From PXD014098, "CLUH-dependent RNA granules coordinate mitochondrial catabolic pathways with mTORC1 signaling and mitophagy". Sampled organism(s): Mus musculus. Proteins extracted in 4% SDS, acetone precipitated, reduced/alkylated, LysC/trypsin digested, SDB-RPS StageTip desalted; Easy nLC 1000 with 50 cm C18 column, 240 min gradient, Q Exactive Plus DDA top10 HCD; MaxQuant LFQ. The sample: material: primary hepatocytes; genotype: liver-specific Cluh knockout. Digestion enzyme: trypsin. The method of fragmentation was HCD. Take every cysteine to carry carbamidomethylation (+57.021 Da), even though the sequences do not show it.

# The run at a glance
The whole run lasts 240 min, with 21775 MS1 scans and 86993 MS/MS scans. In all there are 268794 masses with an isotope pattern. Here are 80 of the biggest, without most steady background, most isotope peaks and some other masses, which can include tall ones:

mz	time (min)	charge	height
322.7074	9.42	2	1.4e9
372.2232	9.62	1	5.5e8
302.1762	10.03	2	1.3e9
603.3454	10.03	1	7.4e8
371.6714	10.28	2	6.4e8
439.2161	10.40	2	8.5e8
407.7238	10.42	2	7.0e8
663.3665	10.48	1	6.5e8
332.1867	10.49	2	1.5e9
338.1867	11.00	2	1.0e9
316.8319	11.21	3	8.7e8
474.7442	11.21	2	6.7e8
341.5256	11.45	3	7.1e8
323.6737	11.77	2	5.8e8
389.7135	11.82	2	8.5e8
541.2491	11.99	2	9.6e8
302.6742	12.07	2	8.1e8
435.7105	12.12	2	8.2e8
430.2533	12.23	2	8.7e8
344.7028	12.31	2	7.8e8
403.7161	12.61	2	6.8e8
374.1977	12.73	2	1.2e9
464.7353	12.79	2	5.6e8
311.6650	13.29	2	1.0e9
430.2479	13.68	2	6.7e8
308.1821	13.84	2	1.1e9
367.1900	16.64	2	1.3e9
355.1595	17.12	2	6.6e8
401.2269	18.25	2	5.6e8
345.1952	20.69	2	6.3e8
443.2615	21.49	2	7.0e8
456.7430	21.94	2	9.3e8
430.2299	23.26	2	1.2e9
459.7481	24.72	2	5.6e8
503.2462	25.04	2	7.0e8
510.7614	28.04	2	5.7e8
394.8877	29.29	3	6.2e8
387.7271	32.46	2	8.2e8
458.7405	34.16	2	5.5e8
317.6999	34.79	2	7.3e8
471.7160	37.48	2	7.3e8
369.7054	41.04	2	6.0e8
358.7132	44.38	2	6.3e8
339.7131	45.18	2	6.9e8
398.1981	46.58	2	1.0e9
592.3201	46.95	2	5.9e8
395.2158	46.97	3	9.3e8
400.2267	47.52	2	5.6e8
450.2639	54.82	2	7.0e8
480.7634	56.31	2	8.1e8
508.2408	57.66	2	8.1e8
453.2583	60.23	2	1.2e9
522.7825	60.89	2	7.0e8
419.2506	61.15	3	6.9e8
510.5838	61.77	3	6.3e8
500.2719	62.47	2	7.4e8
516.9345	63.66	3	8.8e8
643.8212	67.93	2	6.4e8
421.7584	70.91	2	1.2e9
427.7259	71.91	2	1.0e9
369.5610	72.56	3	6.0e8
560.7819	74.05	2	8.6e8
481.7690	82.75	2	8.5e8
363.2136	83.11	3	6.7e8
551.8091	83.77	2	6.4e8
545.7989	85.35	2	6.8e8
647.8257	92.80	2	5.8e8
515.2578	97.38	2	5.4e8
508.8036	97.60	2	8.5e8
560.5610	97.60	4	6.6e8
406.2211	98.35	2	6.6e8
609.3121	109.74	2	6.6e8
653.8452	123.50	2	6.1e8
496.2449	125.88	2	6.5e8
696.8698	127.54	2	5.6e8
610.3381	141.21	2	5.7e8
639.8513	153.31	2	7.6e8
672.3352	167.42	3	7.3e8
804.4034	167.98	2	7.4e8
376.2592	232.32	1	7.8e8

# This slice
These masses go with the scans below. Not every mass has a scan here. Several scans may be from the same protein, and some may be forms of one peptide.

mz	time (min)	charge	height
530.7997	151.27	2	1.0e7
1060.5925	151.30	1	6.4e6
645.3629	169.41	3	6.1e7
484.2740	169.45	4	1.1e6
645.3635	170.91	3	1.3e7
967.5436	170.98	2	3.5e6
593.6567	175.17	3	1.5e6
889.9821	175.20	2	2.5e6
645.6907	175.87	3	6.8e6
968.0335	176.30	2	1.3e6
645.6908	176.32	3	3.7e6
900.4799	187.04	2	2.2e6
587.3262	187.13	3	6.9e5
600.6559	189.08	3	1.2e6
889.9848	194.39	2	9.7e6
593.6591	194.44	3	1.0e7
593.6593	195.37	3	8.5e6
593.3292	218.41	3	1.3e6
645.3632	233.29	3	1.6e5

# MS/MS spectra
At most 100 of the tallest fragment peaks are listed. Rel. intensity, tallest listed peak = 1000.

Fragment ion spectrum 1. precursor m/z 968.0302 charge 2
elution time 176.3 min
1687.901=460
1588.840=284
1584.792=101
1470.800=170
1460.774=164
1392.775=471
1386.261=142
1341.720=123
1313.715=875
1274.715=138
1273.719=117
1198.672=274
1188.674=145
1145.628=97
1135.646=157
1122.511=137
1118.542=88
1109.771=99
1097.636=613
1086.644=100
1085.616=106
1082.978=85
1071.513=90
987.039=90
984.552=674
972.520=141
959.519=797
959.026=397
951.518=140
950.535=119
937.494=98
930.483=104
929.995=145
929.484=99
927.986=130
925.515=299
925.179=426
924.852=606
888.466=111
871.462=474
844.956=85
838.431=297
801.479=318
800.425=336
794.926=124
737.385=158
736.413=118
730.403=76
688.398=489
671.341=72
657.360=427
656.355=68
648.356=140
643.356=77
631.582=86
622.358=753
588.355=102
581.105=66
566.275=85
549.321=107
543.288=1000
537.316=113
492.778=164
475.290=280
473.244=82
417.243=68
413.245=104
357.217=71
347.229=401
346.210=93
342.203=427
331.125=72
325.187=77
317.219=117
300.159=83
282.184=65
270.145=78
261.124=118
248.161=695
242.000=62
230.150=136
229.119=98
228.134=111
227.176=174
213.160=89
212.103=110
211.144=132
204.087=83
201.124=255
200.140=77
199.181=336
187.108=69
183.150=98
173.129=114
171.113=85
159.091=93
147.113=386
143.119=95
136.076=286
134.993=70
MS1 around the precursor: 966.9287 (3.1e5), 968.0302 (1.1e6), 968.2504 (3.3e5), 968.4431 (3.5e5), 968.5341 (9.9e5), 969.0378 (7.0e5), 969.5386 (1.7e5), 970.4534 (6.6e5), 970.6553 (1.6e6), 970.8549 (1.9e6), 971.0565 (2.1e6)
Annotation:
m/z 147.113: y1
m/z 248.161: y2
m/z 347.229: y3
m/z 475.290: y4
m/z 622.358: y5
m/z 737.385: y6
m/z 838.431: y7
m/z 951.518: y8
m/z 1135.646: y10
m/z 1392.775: y13
m/z 543.288: b5
m/z 800.425: b8
m/z 871.462: b9
m/z 984.552: b10
m/z 492.778: b10²⁺
m/z 1097.636: b11
m/z 549.321: b11²⁺
m/z 1198.672: b12
m/z 1313.715: b13
m/z 657.360: b13²⁺
m/z 1460.774: b14
m/z 1588.840: b15
m/z 794.926: b15²⁺
m/z 1687.901: b16
m/z 230.150: y2-H2O
m/z 648.356: b13-H2O²⁺
m/z 959.026: precursor-H2O²⁺
m/z 959.519: precursor-NH3²⁺
m/z 143.119: internal AV-CO
m/z 171.113: internal AV
m/z 173.129: internal VT-CO
m/z 199.181: internal LL-CO
m/z 200.140: internal QV-CO
m/z 201.124: internal VT
m/z 227.176: internal LL
m/z 228.134: internal QV
Candidate: RTAVDSGIALLTN(deam)FQVTK [almost certain, 99%]

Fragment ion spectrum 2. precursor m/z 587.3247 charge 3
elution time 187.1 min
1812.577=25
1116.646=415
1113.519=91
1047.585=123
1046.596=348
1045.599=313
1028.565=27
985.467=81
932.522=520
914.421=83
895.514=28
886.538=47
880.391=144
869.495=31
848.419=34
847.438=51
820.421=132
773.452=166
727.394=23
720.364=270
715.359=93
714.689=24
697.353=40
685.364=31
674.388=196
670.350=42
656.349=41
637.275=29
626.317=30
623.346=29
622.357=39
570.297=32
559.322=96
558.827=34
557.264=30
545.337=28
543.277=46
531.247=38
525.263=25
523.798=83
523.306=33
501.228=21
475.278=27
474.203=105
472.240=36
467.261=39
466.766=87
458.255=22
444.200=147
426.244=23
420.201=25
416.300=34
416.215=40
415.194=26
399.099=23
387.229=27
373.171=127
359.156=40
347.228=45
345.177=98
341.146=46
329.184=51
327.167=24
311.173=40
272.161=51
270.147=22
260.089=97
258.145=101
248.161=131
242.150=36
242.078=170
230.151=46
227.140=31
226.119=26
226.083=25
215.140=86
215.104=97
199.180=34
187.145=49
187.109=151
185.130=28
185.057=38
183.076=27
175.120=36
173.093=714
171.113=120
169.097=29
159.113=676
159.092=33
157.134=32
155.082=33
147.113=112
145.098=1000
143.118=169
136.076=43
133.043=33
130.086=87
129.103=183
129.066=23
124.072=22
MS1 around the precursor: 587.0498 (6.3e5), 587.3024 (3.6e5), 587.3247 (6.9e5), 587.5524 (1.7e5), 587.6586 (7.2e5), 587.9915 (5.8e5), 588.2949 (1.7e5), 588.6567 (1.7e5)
Relative to scan 1, this peptide measures about 175.09 Da lighter. Recurring here: that scan's y1, y2, y3 and y5.
Annotation:
m/z 147.113: y1
m/z 248.161: y2
m/z 347.228: y3
m/z 622.357: y5
m/z 932.522: y8
m/z 466.766: y8²⁺
m/z 1045.599: y9
m/z 523.306: y9²⁺
m/z 1116.646: y10
m/z 558.827: y10²⁺
m/z 173.093: b2
m/z 272.161: b3
m/z 531.247: b6
m/z 715.359: b8
m/z 129.103: y1-H2O
m/z 130.086: y1-NH3
m/z 230.151: y2-H2O
m/z 458.255: y4-NH3
m/z 155.082: b2-H2O
m/z 626.317: b7-H2O
m/z 697.353: b8-H2O
m/z 145.098: a2
m/z 143.118: internal AV-CO
m/z 157.134: internal IA-CO
m/z 171.113: internal AV
m/z 185.130: internal IA
m/z 187.109: internal VD-CO
m/z 215.104: internal VD
m/z 242.078: internal DSG-H2O
m/z 242.150: internal GIA
m/z 258.145: internal SGI
m/z 260.089: internal DSG
m/z 311.173: internal LT(-h2o)N
m/z 329.184: internal QVT
m/z 359.156: internal VDSG
m/z 373.171: internal AVDS
m/z 1046.596: y9+i
Candidate: TAVDSGIALLT(-h2o)NFQVTK [more likely than not, 70%]; another sequence or form [less likely, 30%]

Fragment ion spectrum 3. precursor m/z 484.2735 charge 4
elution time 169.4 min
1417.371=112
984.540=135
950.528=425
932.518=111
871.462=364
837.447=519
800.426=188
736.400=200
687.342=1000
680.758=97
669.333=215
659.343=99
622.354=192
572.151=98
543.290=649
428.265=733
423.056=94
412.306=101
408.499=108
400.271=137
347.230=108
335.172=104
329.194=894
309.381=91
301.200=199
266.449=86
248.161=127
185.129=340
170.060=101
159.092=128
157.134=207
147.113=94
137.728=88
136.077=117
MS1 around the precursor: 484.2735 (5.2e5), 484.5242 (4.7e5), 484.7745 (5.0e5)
Relative to scan 1, the neutral mass is about 0.98 Da lighter. Shared peaks include that scan's b5, b8, b9, b10, y1, y2, y3 and y5. Moved by the same mass: scan 1's y6 to 736.400, y7 to 837.447, y8 to 950.528.
Annotation:
m/z 147.113: y1
m/z 248.161: y2
m/z 347.230: y3
m/z 622.354: y5
m/z 736.400: y6
m/z 837.447: y7
m/z 950.528: y8
m/z 329.194: b3
m/z 428.265: b4
m/z 543.290: b5
m/z 687.342: b7
m/z 800.426: b8
m/z 871.462: b9
m/z 984.540: b10
m/z 932.518: y8-H2O
m/z 669.333: b7-H2O
m/z 335.172: b7-H2O²⁺
m/z 301.200: a3
m/z 659.343: a7
m/z 157.134: internal IA-CO
m/z 185.129: internal IA
Candidate: RTAVDSGIALLTNFQVTK [almost certain, 99%]

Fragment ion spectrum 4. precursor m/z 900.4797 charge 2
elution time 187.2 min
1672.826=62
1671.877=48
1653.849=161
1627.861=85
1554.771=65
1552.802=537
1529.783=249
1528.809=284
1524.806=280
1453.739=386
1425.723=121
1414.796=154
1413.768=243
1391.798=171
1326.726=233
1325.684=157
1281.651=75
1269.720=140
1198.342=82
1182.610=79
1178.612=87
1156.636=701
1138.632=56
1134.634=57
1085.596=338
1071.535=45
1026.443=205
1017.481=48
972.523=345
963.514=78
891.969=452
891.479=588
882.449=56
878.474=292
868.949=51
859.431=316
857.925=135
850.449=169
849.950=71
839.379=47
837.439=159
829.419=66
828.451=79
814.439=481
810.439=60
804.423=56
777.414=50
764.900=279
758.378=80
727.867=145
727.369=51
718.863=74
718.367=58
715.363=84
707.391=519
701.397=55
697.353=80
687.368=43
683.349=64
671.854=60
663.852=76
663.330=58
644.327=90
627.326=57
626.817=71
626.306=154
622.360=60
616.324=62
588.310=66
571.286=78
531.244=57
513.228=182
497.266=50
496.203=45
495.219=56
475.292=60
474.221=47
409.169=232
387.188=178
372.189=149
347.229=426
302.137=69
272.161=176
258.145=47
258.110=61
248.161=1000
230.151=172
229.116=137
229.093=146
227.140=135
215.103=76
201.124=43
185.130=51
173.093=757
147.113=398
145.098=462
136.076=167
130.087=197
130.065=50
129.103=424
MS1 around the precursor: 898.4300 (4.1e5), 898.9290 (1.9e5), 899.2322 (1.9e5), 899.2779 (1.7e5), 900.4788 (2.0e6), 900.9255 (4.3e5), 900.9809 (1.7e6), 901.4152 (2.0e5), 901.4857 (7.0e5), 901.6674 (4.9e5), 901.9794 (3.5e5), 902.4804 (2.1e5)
Annotation: none
Candidate: unassigned

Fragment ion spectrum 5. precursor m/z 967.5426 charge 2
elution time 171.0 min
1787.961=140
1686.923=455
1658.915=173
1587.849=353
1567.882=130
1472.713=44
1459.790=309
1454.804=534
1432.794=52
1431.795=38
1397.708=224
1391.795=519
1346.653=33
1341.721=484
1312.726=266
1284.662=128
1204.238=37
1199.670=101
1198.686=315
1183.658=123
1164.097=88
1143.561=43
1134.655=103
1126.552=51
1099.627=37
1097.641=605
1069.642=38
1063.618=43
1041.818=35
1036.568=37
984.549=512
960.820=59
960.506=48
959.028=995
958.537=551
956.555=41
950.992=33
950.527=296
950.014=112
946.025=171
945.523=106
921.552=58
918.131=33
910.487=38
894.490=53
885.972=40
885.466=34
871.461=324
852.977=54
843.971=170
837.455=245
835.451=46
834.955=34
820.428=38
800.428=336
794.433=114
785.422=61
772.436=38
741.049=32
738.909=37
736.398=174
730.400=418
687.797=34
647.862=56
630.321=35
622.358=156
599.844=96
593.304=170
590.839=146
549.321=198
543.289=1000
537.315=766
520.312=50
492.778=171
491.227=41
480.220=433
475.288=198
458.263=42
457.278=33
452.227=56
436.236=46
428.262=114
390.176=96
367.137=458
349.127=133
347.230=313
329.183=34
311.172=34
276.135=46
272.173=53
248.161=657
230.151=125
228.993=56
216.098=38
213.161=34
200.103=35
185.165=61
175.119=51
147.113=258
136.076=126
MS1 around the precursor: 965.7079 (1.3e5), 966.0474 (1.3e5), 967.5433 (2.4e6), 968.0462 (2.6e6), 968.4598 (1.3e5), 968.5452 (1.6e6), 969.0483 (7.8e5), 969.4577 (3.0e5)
Same neutral mass as scan 3, at another charge, but 2 min later. The peaks in common include scan 3's b10, y1, y2, y3, y5, y6, y7 and y8.
Annotation:
m/z 147.113: y1
m/z 248.161: y2
m/z 347.230: y3
m/z 475.288: y4
m/z 622.358: y5
m/z 736.398: y6
m/z 837.455: y7
m/z 950.527: y8
m/z 1063.618: y9
m/z 1134.655: y10
m/z 1391.795: y13
m/z 428.262: b4
m/z 543.289: b5
m/z 630.321: b6
m/z 800.428: b8
m/z 871.461: b9
m/z 436.236: b9²⁺
m/z 984.549: b10
m/z 492.778: b10²⁺
m/z 1097.641: b11
m/z 549.321: b11²⁺
m/z 1198.686: b12
m/z 599.844: b12²⁺
m/z 1312.726: b13
m/z 1459.790: b14
m/z 730.400: b14²⁺
m/z 1587.849: b15
m/z 794.433: b15²⁺
m/z 1686.923: b16
m/z 843.971: b16²⁺
m/z 1787.961: b17
m/z 894.490: b17²⁺
m/z 230.151: y2-H2O
m/z 457.278: y4-H2O
m/z 458.263: y4-NH3
m/z 820.428: y7-NH3
m/z 1658.915: y16-H2O
m/z 590.839: b12-H2O²⁺
m/z 647.862: b13-H2O²⁺
m/z 785.422: b15-H2O²⁺
m/z 834.955: b16-H2O²⁺
m/z 835.451: b16-NH3²⁺
m/z 885.972: b17-NH3²⁺
m/z 772.436: a8
m/z 956.555: a10
m/z 1069.642: a11
m/z 1431.795: a14
m/z 958.537: precursor-H2O²⁺
m/z 959.028: precursor-NH3²⁺
m/z 216.098: internal TN
m/z 276.135: internal FQ
m/z 311.172: internal LTN-H2O
m/z 329.183: internal LTN
m/z 390.176: internal NFQ
m/z 491.227: internal TNFQ
m/z 1432.794: a14+i
Candidate: RTAVDSGIALLTNFQVTK [almost certain, 99%]
Probably co-isolated: DNHLLGTFDLTGIPPAPR [z=2] - y1 175.119, y2 272.173, b3 367.137, b4 480.220, y5 537.315, b5 593.304, y9 921.552, b10 1126.552, y13 1341.721, b13 1397.708, y14 1454.804, y15 1567.882

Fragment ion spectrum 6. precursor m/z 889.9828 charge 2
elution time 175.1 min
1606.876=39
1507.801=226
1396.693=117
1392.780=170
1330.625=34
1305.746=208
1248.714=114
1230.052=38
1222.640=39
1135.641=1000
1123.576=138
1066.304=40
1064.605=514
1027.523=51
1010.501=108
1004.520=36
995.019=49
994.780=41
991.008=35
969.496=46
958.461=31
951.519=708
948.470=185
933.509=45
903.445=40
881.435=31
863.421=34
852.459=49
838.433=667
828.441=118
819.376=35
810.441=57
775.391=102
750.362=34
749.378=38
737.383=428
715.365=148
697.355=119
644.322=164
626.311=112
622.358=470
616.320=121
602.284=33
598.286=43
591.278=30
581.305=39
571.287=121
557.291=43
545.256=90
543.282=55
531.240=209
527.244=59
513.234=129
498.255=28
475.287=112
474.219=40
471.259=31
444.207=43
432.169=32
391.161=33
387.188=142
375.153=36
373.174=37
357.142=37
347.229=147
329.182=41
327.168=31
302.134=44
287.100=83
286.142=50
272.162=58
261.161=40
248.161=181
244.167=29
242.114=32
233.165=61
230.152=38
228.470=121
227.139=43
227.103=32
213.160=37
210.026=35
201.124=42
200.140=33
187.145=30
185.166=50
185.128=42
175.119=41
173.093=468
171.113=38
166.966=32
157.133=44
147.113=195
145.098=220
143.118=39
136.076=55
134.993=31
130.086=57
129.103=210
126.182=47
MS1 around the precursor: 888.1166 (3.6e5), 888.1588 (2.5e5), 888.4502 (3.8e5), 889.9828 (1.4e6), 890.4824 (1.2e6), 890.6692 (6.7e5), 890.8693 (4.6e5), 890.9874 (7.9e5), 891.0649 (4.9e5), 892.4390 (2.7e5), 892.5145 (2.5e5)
Relative to scan 1, the neutral mass is about 156.09 Da lighter. Recurring here: scan 1's y3, y4, y5, y6, y7, y8, y10 and y13. Shifted by that mass: scan 1's b5 to 387.188 (b4 here), b8 to 644.322 (b7 here), b9 to 715.365 (b8 here), b10 to 828.441 (b9 here).
Annotation:
m/z 147.113: y1
m/z 248.161: y2
m/z 347.229: y3
m/z 475.287: y4
m/z 622.358: y5
m/z 737.383: y6
m/z 838.433: y7
m/z 951.519: y8
m/z 1064.605: y9
m/z 1135.641: y10
m/z 1248.714: y11
m/z 1305.746: y12
m/z 1392.780: y13
m/z 1507.801: y14
m/z 1606.876: y15
m/z 173.093: b2
m/z 272.162: b3
m/z 387.188: b4
m/z 474.219: b5
m/z 531.240: b6
m/z 644.322: b7
m/z 715.365: b8
m/z 828.441: b9
m/z 129.103: y1-H2O
m/z 130.086: y1-NH3
m/z 230.152: y2-H2O
m/z 933.509: y8-H2O
m/z 513.234: b6-H2O
m/z 626.311: b7-H2O
m/z 697.355: b8-H2O
m/z 810.441: b9-H2O
m/z 145.098: a2
m/z 244.167: a3
m/z 143.118: internal AV-CO
m/z 157.133: internal IA-CO
m/z 171.113: internal AV
m/z 185.128: internal IA
m/z 201.124: internal VT
m/z 286.142: internal AVD
m/z 302.134: internal VDS
m/z 329.182: internal QVT
m/z 373.174: internal AVDS
m/z 391.161: internal N(deam)FQ
Candidate: TAVDSGIALLTN(deam)FQVTK [almost certain, 99%]

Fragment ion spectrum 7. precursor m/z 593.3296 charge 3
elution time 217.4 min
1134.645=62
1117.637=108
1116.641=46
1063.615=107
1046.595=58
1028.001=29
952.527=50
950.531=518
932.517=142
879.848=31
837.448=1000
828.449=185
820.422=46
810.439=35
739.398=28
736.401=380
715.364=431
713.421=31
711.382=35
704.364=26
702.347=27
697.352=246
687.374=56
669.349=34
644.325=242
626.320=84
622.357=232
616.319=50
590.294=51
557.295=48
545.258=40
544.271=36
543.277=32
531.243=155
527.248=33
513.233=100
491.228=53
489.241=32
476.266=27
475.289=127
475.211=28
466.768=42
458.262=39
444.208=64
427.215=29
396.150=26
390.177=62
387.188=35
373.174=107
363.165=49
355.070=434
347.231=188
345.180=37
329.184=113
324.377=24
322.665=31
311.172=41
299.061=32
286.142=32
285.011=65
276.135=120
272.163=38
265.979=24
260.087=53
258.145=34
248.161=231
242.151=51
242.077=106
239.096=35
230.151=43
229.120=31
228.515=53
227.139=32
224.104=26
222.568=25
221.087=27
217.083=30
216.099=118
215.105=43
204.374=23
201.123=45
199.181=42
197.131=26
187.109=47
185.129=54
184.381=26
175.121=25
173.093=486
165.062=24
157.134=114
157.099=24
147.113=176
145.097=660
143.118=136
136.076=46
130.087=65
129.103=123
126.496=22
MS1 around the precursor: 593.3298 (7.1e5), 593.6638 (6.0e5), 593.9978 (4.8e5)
Relative to scan 6, the neutral mass is about 0.98 Da lighter. Recurring here: that scan's b7, b8, b9, y1, y2, y3, y4 and y5. Shifted by that mass: that scan's y6 to 736.401, y7 to 837.448, y8 to 950.531, y9 to 1063.615, y10 to 1134.645.
Annotation:
m/z 147.113: y1
m/z 248.161: y2
m/z 347.231: y3
m/z 475.289: y4
m/z 622.357: y5
m/z 736.401: y6
m/z 837.448: y7
m/z 950.531: y8
m/z 1063.615: y9
m/z 1134.645: y10
m/z 173.093: b2
m/z 272.163: b3
m/z 387.188: b4
m/z 531.243: b6
m/z 644.325: b7
m/z 715.364: b8
m/z 828.449: b9
m/z 129.103: y1-H2O
m/z 130.087: y1-NH3
m/z 230.151: y2-H2O
m/z 458.262: y4-NH3
m/z 820.422: y7-NH3
m/z 932.517: y8-H2O
m/z 466.768: y8-H2O²⁺
m/z 1046.595: y9-NH3
m/z 1116.641: y10-H2O
m/z 1117.637: y10-NH3
m/z 513.233: b6-H2O
m/z 626.320: b7-H2O
m/z 697.352: b8-H2O
m/z 810.439: b9-H2O
m/z 145.097: a2
m/z 687.374: a8
m/z 157.134: internal IA-CO
m/z 185.129: internal IA
m/z 187.109: internal VD-CO
m/z 201.123: internal VT
m/z 215.105: internal VD
m/z 216.099: internal TN
m/z 242.077: internal DSG-H2O
m/z 242.151: internal GIA
m/z 258.145: internal SGI
m/z 260.087: internal DSG
m/z 276.135: internal FQ
m/z 286.142: internal AVD
m/z 311.172: internal LTN-H2O
m/z 329.184: internal LTN
m/z 363.165: internal TNF
m/z 373.174: internal AVDS
m/z 390.177: internal NFQ
m/z 491.228: internal TNFQ
Candidate: TAVDSGIALLTNFQVTK [almost certain, 99%]

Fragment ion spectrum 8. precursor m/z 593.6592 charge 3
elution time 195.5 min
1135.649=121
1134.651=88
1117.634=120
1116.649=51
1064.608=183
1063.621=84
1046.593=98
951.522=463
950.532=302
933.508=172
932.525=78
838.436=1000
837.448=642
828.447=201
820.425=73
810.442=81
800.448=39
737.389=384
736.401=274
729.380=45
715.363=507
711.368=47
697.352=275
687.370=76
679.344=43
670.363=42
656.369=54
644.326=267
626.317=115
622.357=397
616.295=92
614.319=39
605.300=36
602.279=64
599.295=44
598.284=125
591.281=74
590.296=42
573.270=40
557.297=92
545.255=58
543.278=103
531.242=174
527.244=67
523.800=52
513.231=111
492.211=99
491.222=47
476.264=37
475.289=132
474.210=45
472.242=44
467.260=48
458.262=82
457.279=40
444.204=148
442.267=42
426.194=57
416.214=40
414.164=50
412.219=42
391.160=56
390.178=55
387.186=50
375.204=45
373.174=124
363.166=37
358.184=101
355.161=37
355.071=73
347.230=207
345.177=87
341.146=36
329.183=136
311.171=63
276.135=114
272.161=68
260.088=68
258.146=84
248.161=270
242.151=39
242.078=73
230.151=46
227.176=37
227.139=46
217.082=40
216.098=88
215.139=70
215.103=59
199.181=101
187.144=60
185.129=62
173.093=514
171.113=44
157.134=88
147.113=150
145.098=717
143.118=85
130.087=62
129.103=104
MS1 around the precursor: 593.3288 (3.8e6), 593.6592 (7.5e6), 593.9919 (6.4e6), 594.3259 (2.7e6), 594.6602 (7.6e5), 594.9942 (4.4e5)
The same neutral mass as scan 6, in a different charge state, but 20 min later. The peaks in common include scan 6's y3, y4, y5, y6, y7, y8, y9 and y10.
Annotation:
m/z 147.113: y1
m/z 248.161: y2
m/z 347.230: y3
m/z 475.289: y4
m/z 622.357: y5
m/z 737.389: y6
m/z 838.436: y7
m/z 951.522: y8
m/z 476.264: y8²⁺
m/z 1064.608: y9
m/z 1135.649: y10
m/z 173.093: b2
m/z 272.161: b3
m/z 387.186: b4
m/z 531.242: b6
m/z 644.326: b7
m/z 715.363: b8
m/z 828.447: b9
m/z 129.103: y1-H2O
m/z 130.087: y1-NH3
m/z 230.151: y2-H2O
m/z 457.279: y4-H2O
m/z 458.262: y4-NH3
m/z 820.425: y7-H2O
m/z 933.508: y8-H2O
m/z 467.260: y8-H2O²⁺
m/z 1046.593: y9-H2O
m/z 523.800: y9-H2O²⁺
m/z 1117.634: y10-H2O
m/z 513.231: b6-H2O
m/z 626.317: b7-H2O
m/z 697.352: b8-H2O
m/z 810.442: b9-H2O
m/z 145.098: a2
m/z 687.370: a8
m/z 800.448: a9
m/z 143.118: internal AV-CO
m/z 157.134: internal IA-CO
m/z 171.113: internal AV
m/z 185.129: internal IA
m/z 187.144: internal LT-CO
m/z 199.181: internal LL-CO
m/z 215.103: internal VD
m/z 215.139: internal LT
m/z 217.082: internal TN(deam)
m/z 227.176: internal LL
m/z 242.078: internal DSG-H2O
m/z 242.151: internal GIA
m/z 258.146: internal SGI
m/z 260.088: internal DSG
m/z 276.135: internal FQ
m/z 311.171: internal QVT-H2O
m/z 329.183: internal QVT
m/z 373.174: internal AVDS
m/z 375.204: internal FQV
m/z 391.160: internal N(deam)FQ
m/z 492.211: internal TN(deam)FQ
Candidate: TAVDSGIALLTN(deam)FQVTK [more likely than not, 65%]; TAVDSGIALLTNFQVTK with an M+1 precursor [less likely, 30%]

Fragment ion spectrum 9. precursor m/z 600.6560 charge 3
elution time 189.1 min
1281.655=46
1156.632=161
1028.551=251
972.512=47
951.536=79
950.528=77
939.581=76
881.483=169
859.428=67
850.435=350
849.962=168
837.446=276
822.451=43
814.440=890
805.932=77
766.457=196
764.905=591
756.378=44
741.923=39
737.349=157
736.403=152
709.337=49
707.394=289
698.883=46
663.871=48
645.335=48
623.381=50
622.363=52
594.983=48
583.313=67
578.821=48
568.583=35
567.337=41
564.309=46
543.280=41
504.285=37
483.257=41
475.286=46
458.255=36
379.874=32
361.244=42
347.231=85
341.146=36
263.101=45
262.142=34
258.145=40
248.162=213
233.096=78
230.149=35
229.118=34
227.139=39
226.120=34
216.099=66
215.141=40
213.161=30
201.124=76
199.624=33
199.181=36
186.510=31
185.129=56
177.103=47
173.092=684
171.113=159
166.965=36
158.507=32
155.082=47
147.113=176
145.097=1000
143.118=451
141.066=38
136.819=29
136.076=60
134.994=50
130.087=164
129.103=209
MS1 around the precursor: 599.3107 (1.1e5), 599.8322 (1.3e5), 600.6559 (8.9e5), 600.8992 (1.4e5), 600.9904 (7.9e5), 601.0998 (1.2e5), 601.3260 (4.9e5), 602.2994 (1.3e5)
Annotation: none
Candidate: not identified

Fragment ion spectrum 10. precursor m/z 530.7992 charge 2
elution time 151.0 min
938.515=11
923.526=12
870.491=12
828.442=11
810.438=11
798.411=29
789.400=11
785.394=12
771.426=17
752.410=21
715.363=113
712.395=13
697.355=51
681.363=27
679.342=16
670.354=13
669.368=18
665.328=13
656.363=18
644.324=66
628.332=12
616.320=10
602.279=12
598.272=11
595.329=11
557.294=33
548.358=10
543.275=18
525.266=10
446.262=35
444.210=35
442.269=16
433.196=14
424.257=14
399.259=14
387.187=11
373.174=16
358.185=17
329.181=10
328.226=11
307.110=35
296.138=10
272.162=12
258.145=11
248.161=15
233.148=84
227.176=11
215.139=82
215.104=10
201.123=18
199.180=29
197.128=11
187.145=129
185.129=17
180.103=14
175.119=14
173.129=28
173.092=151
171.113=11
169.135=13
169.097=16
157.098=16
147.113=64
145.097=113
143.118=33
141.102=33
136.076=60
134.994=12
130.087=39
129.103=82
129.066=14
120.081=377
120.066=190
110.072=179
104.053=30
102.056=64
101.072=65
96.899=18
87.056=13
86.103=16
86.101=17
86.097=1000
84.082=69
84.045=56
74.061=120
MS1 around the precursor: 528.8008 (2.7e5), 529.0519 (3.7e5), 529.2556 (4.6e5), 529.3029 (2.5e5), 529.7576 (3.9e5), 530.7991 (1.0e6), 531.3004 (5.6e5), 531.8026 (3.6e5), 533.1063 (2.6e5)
Relative to scan 7, this peptide measures about 717.38 Da lighter. Recurring here: scan 7's b2, b3, b4, b7, b8 and b9. Shifted by that mass: that scan's y7 to 120.066 (y1 here), y8 to 233.148 (y2 here).
Annotation:
m/z 120.066: y1
m/z 233.148: y2
m/z 173.092: b2
m/z 272.162: b3
m/z 387.187: b4
m/z 644.324: b7
m/z 715.363: b8
m/z 828.442: b9
m/z 102.056: y1-H2O
m/z 215.139: y2-H2O
m/z 328.226: y3-H2O
m/z 399.259: y4-H2O
m/z 771.426: y8-H2O
m/z 870.491: y9-H2O
m/z 697.355: b8-H2O
m/z 810.438: b9-H2O
m/z 923.526: b10-H2O
m/z 74.061: a1
m/z 145.097: a2
m/z 143.118: internal AV-CO
m/z 171.113: internal AV
m/z 185.129: internal IA
m/z 199.180: internal LL-CO
m/z 215.104: internal VD
m/z 227.176: internal LL
m/z 258.145: internal SGI
m/z 329.181: internal SGIA
m/z 373.174: internal AVDS
m/z 86.097: L/I immonium
Candidate: TAVDSGIALLT [almost certain, 99%]

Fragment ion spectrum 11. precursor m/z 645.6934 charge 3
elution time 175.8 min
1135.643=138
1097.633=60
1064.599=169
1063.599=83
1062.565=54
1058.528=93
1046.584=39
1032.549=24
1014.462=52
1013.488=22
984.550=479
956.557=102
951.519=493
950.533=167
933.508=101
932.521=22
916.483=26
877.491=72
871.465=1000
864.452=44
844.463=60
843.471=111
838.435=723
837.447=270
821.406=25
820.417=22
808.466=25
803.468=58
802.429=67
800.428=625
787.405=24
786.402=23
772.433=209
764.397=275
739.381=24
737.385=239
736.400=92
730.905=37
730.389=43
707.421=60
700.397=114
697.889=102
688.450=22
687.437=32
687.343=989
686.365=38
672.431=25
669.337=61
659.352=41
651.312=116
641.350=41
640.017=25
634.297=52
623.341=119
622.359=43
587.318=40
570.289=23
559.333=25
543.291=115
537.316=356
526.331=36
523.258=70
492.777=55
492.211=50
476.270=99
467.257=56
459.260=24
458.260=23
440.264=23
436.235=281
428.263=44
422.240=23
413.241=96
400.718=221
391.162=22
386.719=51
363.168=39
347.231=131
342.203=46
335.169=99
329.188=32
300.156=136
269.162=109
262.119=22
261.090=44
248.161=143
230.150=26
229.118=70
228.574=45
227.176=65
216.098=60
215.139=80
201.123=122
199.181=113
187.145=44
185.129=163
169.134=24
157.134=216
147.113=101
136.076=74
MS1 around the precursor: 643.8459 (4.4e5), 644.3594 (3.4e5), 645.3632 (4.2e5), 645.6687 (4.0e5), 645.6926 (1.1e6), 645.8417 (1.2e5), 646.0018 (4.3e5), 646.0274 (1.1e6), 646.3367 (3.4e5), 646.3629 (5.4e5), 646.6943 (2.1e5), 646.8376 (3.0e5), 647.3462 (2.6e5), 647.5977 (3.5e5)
Same neutral mass as scan 1, at another charge. A modification may sit on another residue here, which would move the fragments between the two sites. The peaks in common include scan 1's b11, y1, y2, y3, y6, y7, y8 and y10.
Annotation:
m/z 147.113: y1
m/z 248.161: y2
m/z 347.231: y3
m/z 476.270: y4
m/z 623.341: y5
m/z 737.385: y6
m/z 838.435: y7
m/z 951.519: y8
m/z 1064.599: y9
m/z 1135.643: y10
m/z 428.263: b4
m/z 543.291: b5
m/z 687.343: b7
m/z 800.428: b8
m/z 400.718: b8²⁺
m/z 871.465: b9
m/z 436.235: b9²⁺
m/z 984.550: b10
m/z 492.777: b10²⁺
m/z 1097.633: b11
m/z 844.463: b16²⁺
m/z 230.150: y2-H2O
m/z 458.260: y4-H2O
m/z 820.417: y7-H2O
m/z 821.406: y7-NH3
m/z 933.508: y8-H2O
m/z 467.257: y8-H2O²⁺
m/z 1046.584: y9-H2O
m/z 669.337: b7-H2O
m/z 335.169: b7-H2O²⁺
m/z 786.402: b15-NH3²⁺
m/z 659.352: a7
m/z 772.433: a8
m/z 843.471: a9
m/z 956.557: a10
m/z 640.017: precursor-NH3³⁺
m/z 157.134: internal IA-CO
m/z 185.129: internal IA
m/z 187.145: internal LT-CO
m/z 199.181: internal LL-CO
m/z 201.123: internal VT
m/z 215.139: internal LT
m/z 216.098: internal TN
m/z 227.176: internal LL
m/z 229.118: internal Q(deam)V
m/z 262.119: internal NF
m/z 363.168: internal TNF
m/z 391.162: internal NFQ(deam)
m/z 492.211: internal TNFQ(deam)
Candidate: RTAVDSGIALLTNFQ(deam)VTK [highly likely, 95%]

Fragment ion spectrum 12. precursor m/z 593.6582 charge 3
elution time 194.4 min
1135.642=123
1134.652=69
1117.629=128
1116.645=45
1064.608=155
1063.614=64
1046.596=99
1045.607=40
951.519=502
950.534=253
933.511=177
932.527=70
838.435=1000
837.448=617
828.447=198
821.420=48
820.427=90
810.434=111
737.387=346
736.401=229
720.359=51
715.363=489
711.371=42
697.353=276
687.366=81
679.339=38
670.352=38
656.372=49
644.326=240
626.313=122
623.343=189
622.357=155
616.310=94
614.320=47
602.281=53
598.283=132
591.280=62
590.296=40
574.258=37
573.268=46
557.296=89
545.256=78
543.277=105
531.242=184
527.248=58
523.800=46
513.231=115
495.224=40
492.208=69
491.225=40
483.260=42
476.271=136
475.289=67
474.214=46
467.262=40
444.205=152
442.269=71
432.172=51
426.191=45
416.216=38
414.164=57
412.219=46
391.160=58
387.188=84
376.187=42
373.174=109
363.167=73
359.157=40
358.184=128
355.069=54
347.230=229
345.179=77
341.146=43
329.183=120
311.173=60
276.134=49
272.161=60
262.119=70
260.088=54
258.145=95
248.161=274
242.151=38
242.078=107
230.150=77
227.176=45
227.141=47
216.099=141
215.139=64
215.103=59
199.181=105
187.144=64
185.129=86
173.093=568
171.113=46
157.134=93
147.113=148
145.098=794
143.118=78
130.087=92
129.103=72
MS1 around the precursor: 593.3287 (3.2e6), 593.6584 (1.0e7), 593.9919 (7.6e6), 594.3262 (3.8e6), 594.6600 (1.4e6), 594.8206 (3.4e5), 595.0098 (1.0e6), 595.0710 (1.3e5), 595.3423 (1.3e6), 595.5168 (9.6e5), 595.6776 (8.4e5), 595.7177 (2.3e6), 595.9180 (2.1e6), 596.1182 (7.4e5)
The same neutral mass as scan 6, at another charge, but 19 min later. A modification may sit on another residue here, which would move the fragments between the two sites. The peaks in common include that scan's y1, y2, y3, y6, y7, y8, y9 and y10.
Annotation:
m/z 147.113: y1
m/z 248.161: y2
m/z 347.230: y3
m/z 476.271: y4
m/z 623.343: y5
m/z 737.387: y6
m/z 838.435: y7
m/z 951.519: y8
m/z 1064.608: y9
m/z 1135.642: y10
m/z 173.093: b2
m/z 272.161: b3
m/z 387.188: b4
m/z 474.214: b5
m/z 531.242: b6
m/z 644.326: b7
m/z 715.363: b8
m/z 828.447: b9
m/z 129.103: y1-H2O
m/z 130.087: y1-NH3
m/z 230.150: y2-H2O
m/z 720.359: y6-NH3
m/z 820.427: y7-H2O
m/z 933.511: y8-H2O
m/z 467.262: y8-H2O²⁺
m/z 1046.596: y9-H2O
m/z 523.800: y9-H2O²⁺
m/z 1117.629: y10-H2O
m/z 513.231: b6-H2O
m/z 626.313: b7-H2O
m/z 697.353: b8-H2O
m/z 810.434: b9-H2O
m/z 145.098: a2
m/z 687.366: a8
m/z 143.118: internal AV-CO
m/z 157.134: internal IA-CO
m/z 171.113: internal AV
m/z 185.129: internal IA
m/z 187.144: internal LT-CO
m/z 199.181: internal LL-CO
m/z 215.103: internal VD
m/z 215.139: internal LT
m/z 216.099: internal TN
m/z 227.176: internal LL
m/z 242.078: internal DSG-H2O
m/z 242.151: internal GIA
m/z 258.145: internal SGI
m/z 260.088: internal DSG
m/z 262.119: internal NF
m/z 311.173: internal LTN-H2O
m/z 329.183: internal LTN
m/z 359.157: internal VDSG
m/z 363.167: internal TNF
m/z 373.174: internal AVDS
m/z 376.187: internal FQ(deam)V
m/z 391.160: internal NFQ(deam)
m/z 442.269: internal LLTN
m/z 492.208: internal TNFQ(deam)
Candidate: TAVDSGIALLTNFQ(deam)VTK [more likely than not, 75%]; TAVDSGIALLTN(deam)FQVTK [less likely, 20%]

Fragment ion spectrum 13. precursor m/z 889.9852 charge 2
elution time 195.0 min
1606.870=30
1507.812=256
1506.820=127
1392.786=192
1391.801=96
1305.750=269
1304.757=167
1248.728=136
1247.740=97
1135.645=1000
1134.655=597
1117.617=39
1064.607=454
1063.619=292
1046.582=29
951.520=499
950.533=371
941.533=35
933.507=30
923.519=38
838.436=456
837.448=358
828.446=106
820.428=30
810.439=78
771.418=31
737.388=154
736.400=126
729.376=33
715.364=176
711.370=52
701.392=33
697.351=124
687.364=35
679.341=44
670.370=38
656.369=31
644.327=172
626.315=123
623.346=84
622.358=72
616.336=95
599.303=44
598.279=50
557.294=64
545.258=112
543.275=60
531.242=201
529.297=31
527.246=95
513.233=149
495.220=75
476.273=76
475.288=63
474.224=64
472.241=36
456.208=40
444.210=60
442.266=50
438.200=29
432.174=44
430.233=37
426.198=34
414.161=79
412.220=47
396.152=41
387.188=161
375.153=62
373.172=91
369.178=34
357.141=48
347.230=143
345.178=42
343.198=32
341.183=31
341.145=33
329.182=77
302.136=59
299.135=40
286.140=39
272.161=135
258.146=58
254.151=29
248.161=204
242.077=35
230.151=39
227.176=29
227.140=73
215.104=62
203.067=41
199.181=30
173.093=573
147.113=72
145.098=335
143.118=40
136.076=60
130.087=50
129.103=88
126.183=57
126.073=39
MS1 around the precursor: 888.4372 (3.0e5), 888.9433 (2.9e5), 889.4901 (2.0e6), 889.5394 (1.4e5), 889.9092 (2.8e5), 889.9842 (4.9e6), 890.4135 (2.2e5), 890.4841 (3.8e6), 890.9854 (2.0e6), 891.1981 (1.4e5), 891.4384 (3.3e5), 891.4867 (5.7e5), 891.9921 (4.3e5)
The same precursor as scan 6, but 20 min later. Shared peaks include scan 6's y8, y9, y10, y11, y12, y13, y14 and y15.
Annotation:
m/z 147.113: y1
m/z 248.161: y2
m/z 347.230: y3
m/z 475.288: y4
m/z 622.358: y5
m/z 737.388: y6
m/z 838.436: y7
m/z 951.520: y8
m/z 1064.607: y9
m/z 1135.645: y10
m/z 1248.728: y11
m/z 1305.750: y12
m/z 1392.786: y13
m/z 1507.812: y14
m/z 1606.870: y15
m/z 173.093: b2
m/z 272.161: b3
m/z 387.188: b4
m/z 474.224: b5
m/z 531.242: b6
m/z 644.327: b7
m/z 715.364: b8
m/z 828.446: b9
m/z 941.533: b10
m/z 129.103: y1-H2O
m/z 130.087: y1-NH3
m/z 230.151: y2-H2O
m/z 820.428: y7-H2O
m/z 933.507: y8-H2O
m/z 1046.582: y9-H2O
m/z 1117.617: y10-H2O
m/z 254.151: b3-H2O
m/z 369.178: b4-H2O
m/z 456.208: b5-H2O
m/z 513.233: b6-H2O
m/z 626.315: b7-H2O
m/z 697.351: b8-H2O
m/z 810.439: b9-H2O
m/z 923.519: b10-H2O
m/z 145.098: a2
m/z 616.336: a7
m/z 199.181: internal LL-CO
m/z 203.067: internal DS
m/z 215.104: internal VD
m/z 227.176: internal LL
m/z 258.146: internal SGI
m/z 286.140: internal AVD
m/z 302.136: internal VDS
m/z 329.182: internal QVT
m/z 373.172: internal AVDS
Candidate: TAVDSGIALLTN(deam)FQVTK [about even, 55%]; TAVDSGIALLTNFQ(deam)VTK [less likely, 35%]; TAVDSGIALLTNFQVTK with an M+1 precursor [less likely, 10%]

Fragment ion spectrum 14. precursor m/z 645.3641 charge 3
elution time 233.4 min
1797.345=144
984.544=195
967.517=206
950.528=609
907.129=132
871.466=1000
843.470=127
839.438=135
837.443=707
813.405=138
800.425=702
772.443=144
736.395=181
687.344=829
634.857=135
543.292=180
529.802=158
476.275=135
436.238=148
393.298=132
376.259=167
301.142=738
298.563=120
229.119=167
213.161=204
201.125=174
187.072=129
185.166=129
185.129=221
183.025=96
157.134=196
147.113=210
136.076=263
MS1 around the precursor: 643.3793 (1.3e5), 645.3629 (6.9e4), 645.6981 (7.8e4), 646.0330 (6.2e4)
The same neutral mass as scan 5, in a different charge state, but 62 min later. Recurring here: that scan's b8, b9, b9²⁺, b10, y1, y6, y7 and y8.
Annotation:
m/z 147.113: y1
m/z 736.395: y6
m/z 837.443: y7
m/z 950.528: y8
m/z 543.292: b5
m/z 687.344: b7
m/z 800.425: b8
m/z 871.466: b9
m/z 436.238: b9²⁺
m/z 984.544: b10
m/z 967.517: b10-NH3
m/z 843.470: a9
m/z 157.134: internal IA-CO
m/z 185.129: internal IA
m/z 201.125: internal VT
Candidate: RTAVDSGIALLTNFQVTK [highly likely, 90%]

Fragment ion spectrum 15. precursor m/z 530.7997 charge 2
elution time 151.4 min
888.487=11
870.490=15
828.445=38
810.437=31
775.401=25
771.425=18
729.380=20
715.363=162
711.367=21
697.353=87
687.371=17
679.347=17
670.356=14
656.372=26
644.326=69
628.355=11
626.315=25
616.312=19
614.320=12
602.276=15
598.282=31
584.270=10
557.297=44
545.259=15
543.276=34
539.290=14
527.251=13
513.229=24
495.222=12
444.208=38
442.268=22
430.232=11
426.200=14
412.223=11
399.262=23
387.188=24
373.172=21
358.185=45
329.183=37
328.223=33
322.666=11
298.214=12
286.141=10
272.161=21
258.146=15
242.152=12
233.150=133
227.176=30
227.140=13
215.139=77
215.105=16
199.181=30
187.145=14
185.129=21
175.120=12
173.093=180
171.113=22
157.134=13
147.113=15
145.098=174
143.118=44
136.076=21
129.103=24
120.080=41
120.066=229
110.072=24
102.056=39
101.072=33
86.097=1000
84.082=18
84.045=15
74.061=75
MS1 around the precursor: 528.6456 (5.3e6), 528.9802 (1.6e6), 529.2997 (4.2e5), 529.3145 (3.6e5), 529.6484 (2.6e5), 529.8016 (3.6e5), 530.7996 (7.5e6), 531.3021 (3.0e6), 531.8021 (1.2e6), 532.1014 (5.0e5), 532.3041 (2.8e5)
The same precursor as scan 10 and at about the same time. Recurring here: scan 10's b2, b3, b4, b7, b8, b9, y1 and y2.
Annotation:
m/z 120.066: y1
m/z 233.150: y2
m/z 173.093: b2
m/z 272.161: b3
m/z 387.188: b4
m/z 644.326: b7
m/z 715.363: b8
m/z 828.445: b9
m/z 102.056: y1-H2O
m/z 215.139: y2-H2O
m/z 328.223: y3-H2O
m/z 399.262: y4-H2O
m/z 771.425: y8-H2O
m/z 870.490: y9-H2O
m/z 513.229: b6-H2O
m/z 626.315: b7-H2O
m/z 697.353: b8-H2O
m/z 810.437: b9-H2O
m/z 74.061: a1
m/z 145.098: a2
m/z 687.371: a8
m/z 143.118: internal AV-CO
m/z 157.134: internal IA-CO
m/z 171.113: internal AV
m/z 185.129: internal IA
m/z 199.181: internal LL-CO
m/z 227.176: internal LL
m/z 242.152: internal GIA
m/z 258.146: internal SGI
m/z 286.141: internal AVD
m/z 298.214: internal IAL
m/z 329.183: internal SGIA
m/z 373.172: internal AVDS
m/z 86.097: L/I immonium
Candidate: TAVDSGIALLT [almost certain, 98%]

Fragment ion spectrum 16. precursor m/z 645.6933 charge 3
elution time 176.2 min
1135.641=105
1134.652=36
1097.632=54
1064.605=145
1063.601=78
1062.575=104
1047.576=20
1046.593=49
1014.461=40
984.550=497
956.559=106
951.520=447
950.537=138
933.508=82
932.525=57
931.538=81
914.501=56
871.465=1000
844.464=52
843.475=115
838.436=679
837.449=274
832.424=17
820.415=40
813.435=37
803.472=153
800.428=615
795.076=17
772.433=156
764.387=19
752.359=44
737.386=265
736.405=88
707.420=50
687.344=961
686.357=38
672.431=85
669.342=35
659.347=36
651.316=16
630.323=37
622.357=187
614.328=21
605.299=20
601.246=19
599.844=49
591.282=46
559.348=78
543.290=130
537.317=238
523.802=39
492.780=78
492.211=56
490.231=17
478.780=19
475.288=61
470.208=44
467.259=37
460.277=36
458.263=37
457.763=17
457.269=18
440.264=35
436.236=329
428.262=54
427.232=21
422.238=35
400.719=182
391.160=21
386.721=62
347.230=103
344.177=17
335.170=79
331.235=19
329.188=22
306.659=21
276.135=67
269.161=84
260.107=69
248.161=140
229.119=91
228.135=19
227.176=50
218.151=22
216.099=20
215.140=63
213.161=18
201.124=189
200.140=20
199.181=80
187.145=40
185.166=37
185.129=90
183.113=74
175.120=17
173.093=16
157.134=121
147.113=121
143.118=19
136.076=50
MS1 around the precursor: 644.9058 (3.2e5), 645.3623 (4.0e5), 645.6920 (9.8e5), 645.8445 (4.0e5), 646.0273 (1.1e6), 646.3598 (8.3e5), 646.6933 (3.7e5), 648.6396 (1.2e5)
The same precursor as scan 11 and at about the same time. A modification may sit on another residue here, which would move the fragments between the two sites. The peaks in common include scan 11's y1, y2, y3, y6, y7, y8, y9 and y10.
Annotation:
m/z 147.113: y1
m/z 248.161: y2
m/z 347.230: y3
m/z 475.288: y4
m/z 622.357: y5
m/z 737.386: y6
m/z 838.436: y7
m/z 951.520: y8
m/z 1064.605: y9
m/z 1135.641: y10
m/z 428.262: b4
m/z 543.290: b5
m/z 630.323: b6
m/z 687.344: b7
m/z 344.177: b7²⁺
m/z 800.428: b8
m/z 400.719: b8²⁺
m/z 871.465: b9
m/z 436.236: b9²⁺
m/z 984.550: b10
m/z 492.780: b10²⁺
m/z 1097.632: b11
m/z 599.844: b12²⁺
m/z 844.464: b16²⁺
m/z 458.263: y4-NH3
m/z 820.415: y7-H2O
m/z 933.508: y8-H2O
m/z 467.259: y8-H2O²⁺
m/z 1046.593: y9-H2O
m/z 1047.576: y9-NH3
m/z 523.802: y9-H2O²⁺
m/z 306.659: b6-H2O²⁺
m/z 335.170: b7-H2O²⁺
m/z 427.232: b9-H2O²⁺
m/z 659.347: a7
m/z 772.433: a8
m/z 843.475: a9
m/z 956.559: a10
m/z 157.134: internal IA-CO
m/z 173.093: internal TA
m/z 183.113: internal VT-H2O
m/z 185.129: internal IA
m/z 187.145: internal LT-CO
m/z 199.181: internal LL-CO
m/z 200.140: internal QV-CO
m/z 201.124: internal VT
m/z 215.140: internal LT
m/z 227.176: internal LL
m/z 228.135: internal QV
m/z 276.135: internal FQ
m/z 391.160: internal N(deam)FQ
m/z 490.231: internal N(deam)FQV
m/z 492.211: internal TN(deam)FQ
Candidate: RTAVDSGIALLTN(deam)FQVTK [almost certain, 98%]

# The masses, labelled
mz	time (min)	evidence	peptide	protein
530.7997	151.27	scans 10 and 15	TAVDSGIALLT	Cps1
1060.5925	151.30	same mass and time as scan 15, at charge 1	TAVDSGIALLT	Cps1
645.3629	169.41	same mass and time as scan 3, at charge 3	RTAVDSGIALLTNFQVTK	Cps1
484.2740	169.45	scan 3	RTAVDSGIALLTNFQVTK	Cps1
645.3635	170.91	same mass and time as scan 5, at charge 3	RTAVDSGIALLTNFQVTK	Cps1
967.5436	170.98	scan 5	RTAVDSGIALLTNFQVTK	Cps1
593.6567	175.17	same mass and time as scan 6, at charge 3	TAVDSGIALLTN(deam)FQVTK	Cps1
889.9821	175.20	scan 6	TAVDSGIALLTN(deam)FQVTK	Cps1
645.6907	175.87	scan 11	RTAVDSGIALLTNFQ(deam)VTK	Cps1
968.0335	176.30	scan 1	RTAVDSGIALLTN(deam)FQVTK	Cps1
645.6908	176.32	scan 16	RTAVDSGIALLTN(deam)FQVTK	Cps1
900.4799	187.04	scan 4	unassigned	-
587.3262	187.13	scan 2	TAVDSGIALLT(-h2o)NFQVTK (uncertain)	Cps1, if the peptide is right
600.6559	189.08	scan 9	unassigned	-
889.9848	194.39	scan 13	TAVDSGIALLTN(deam)FQVTK (modification uncertain)	Cps1
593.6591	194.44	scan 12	TAVDSGIALLTNFQ(deam)VTK (site uncertain)	Cps1
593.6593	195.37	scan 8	TAVDSGIALLTN(deam)FQVTK (uncertain)	Cps1
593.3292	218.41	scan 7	TAVDSGIALLTNFQVTK	Cps1
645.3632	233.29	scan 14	RTAVDSGIALLTNFQVTK	Cps1

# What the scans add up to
- Scans 1, 3, 5, 6, 7, 8, 10, 11, 12, 13, 14, 15 and 16: 3 peptides of Carbamoyl-phosphate synthase [ammonia], mitochondrial (Cps1, Q8C196). These scans cover residues 1454-1471 of its 1500 residues. Scan 2 may belong here too.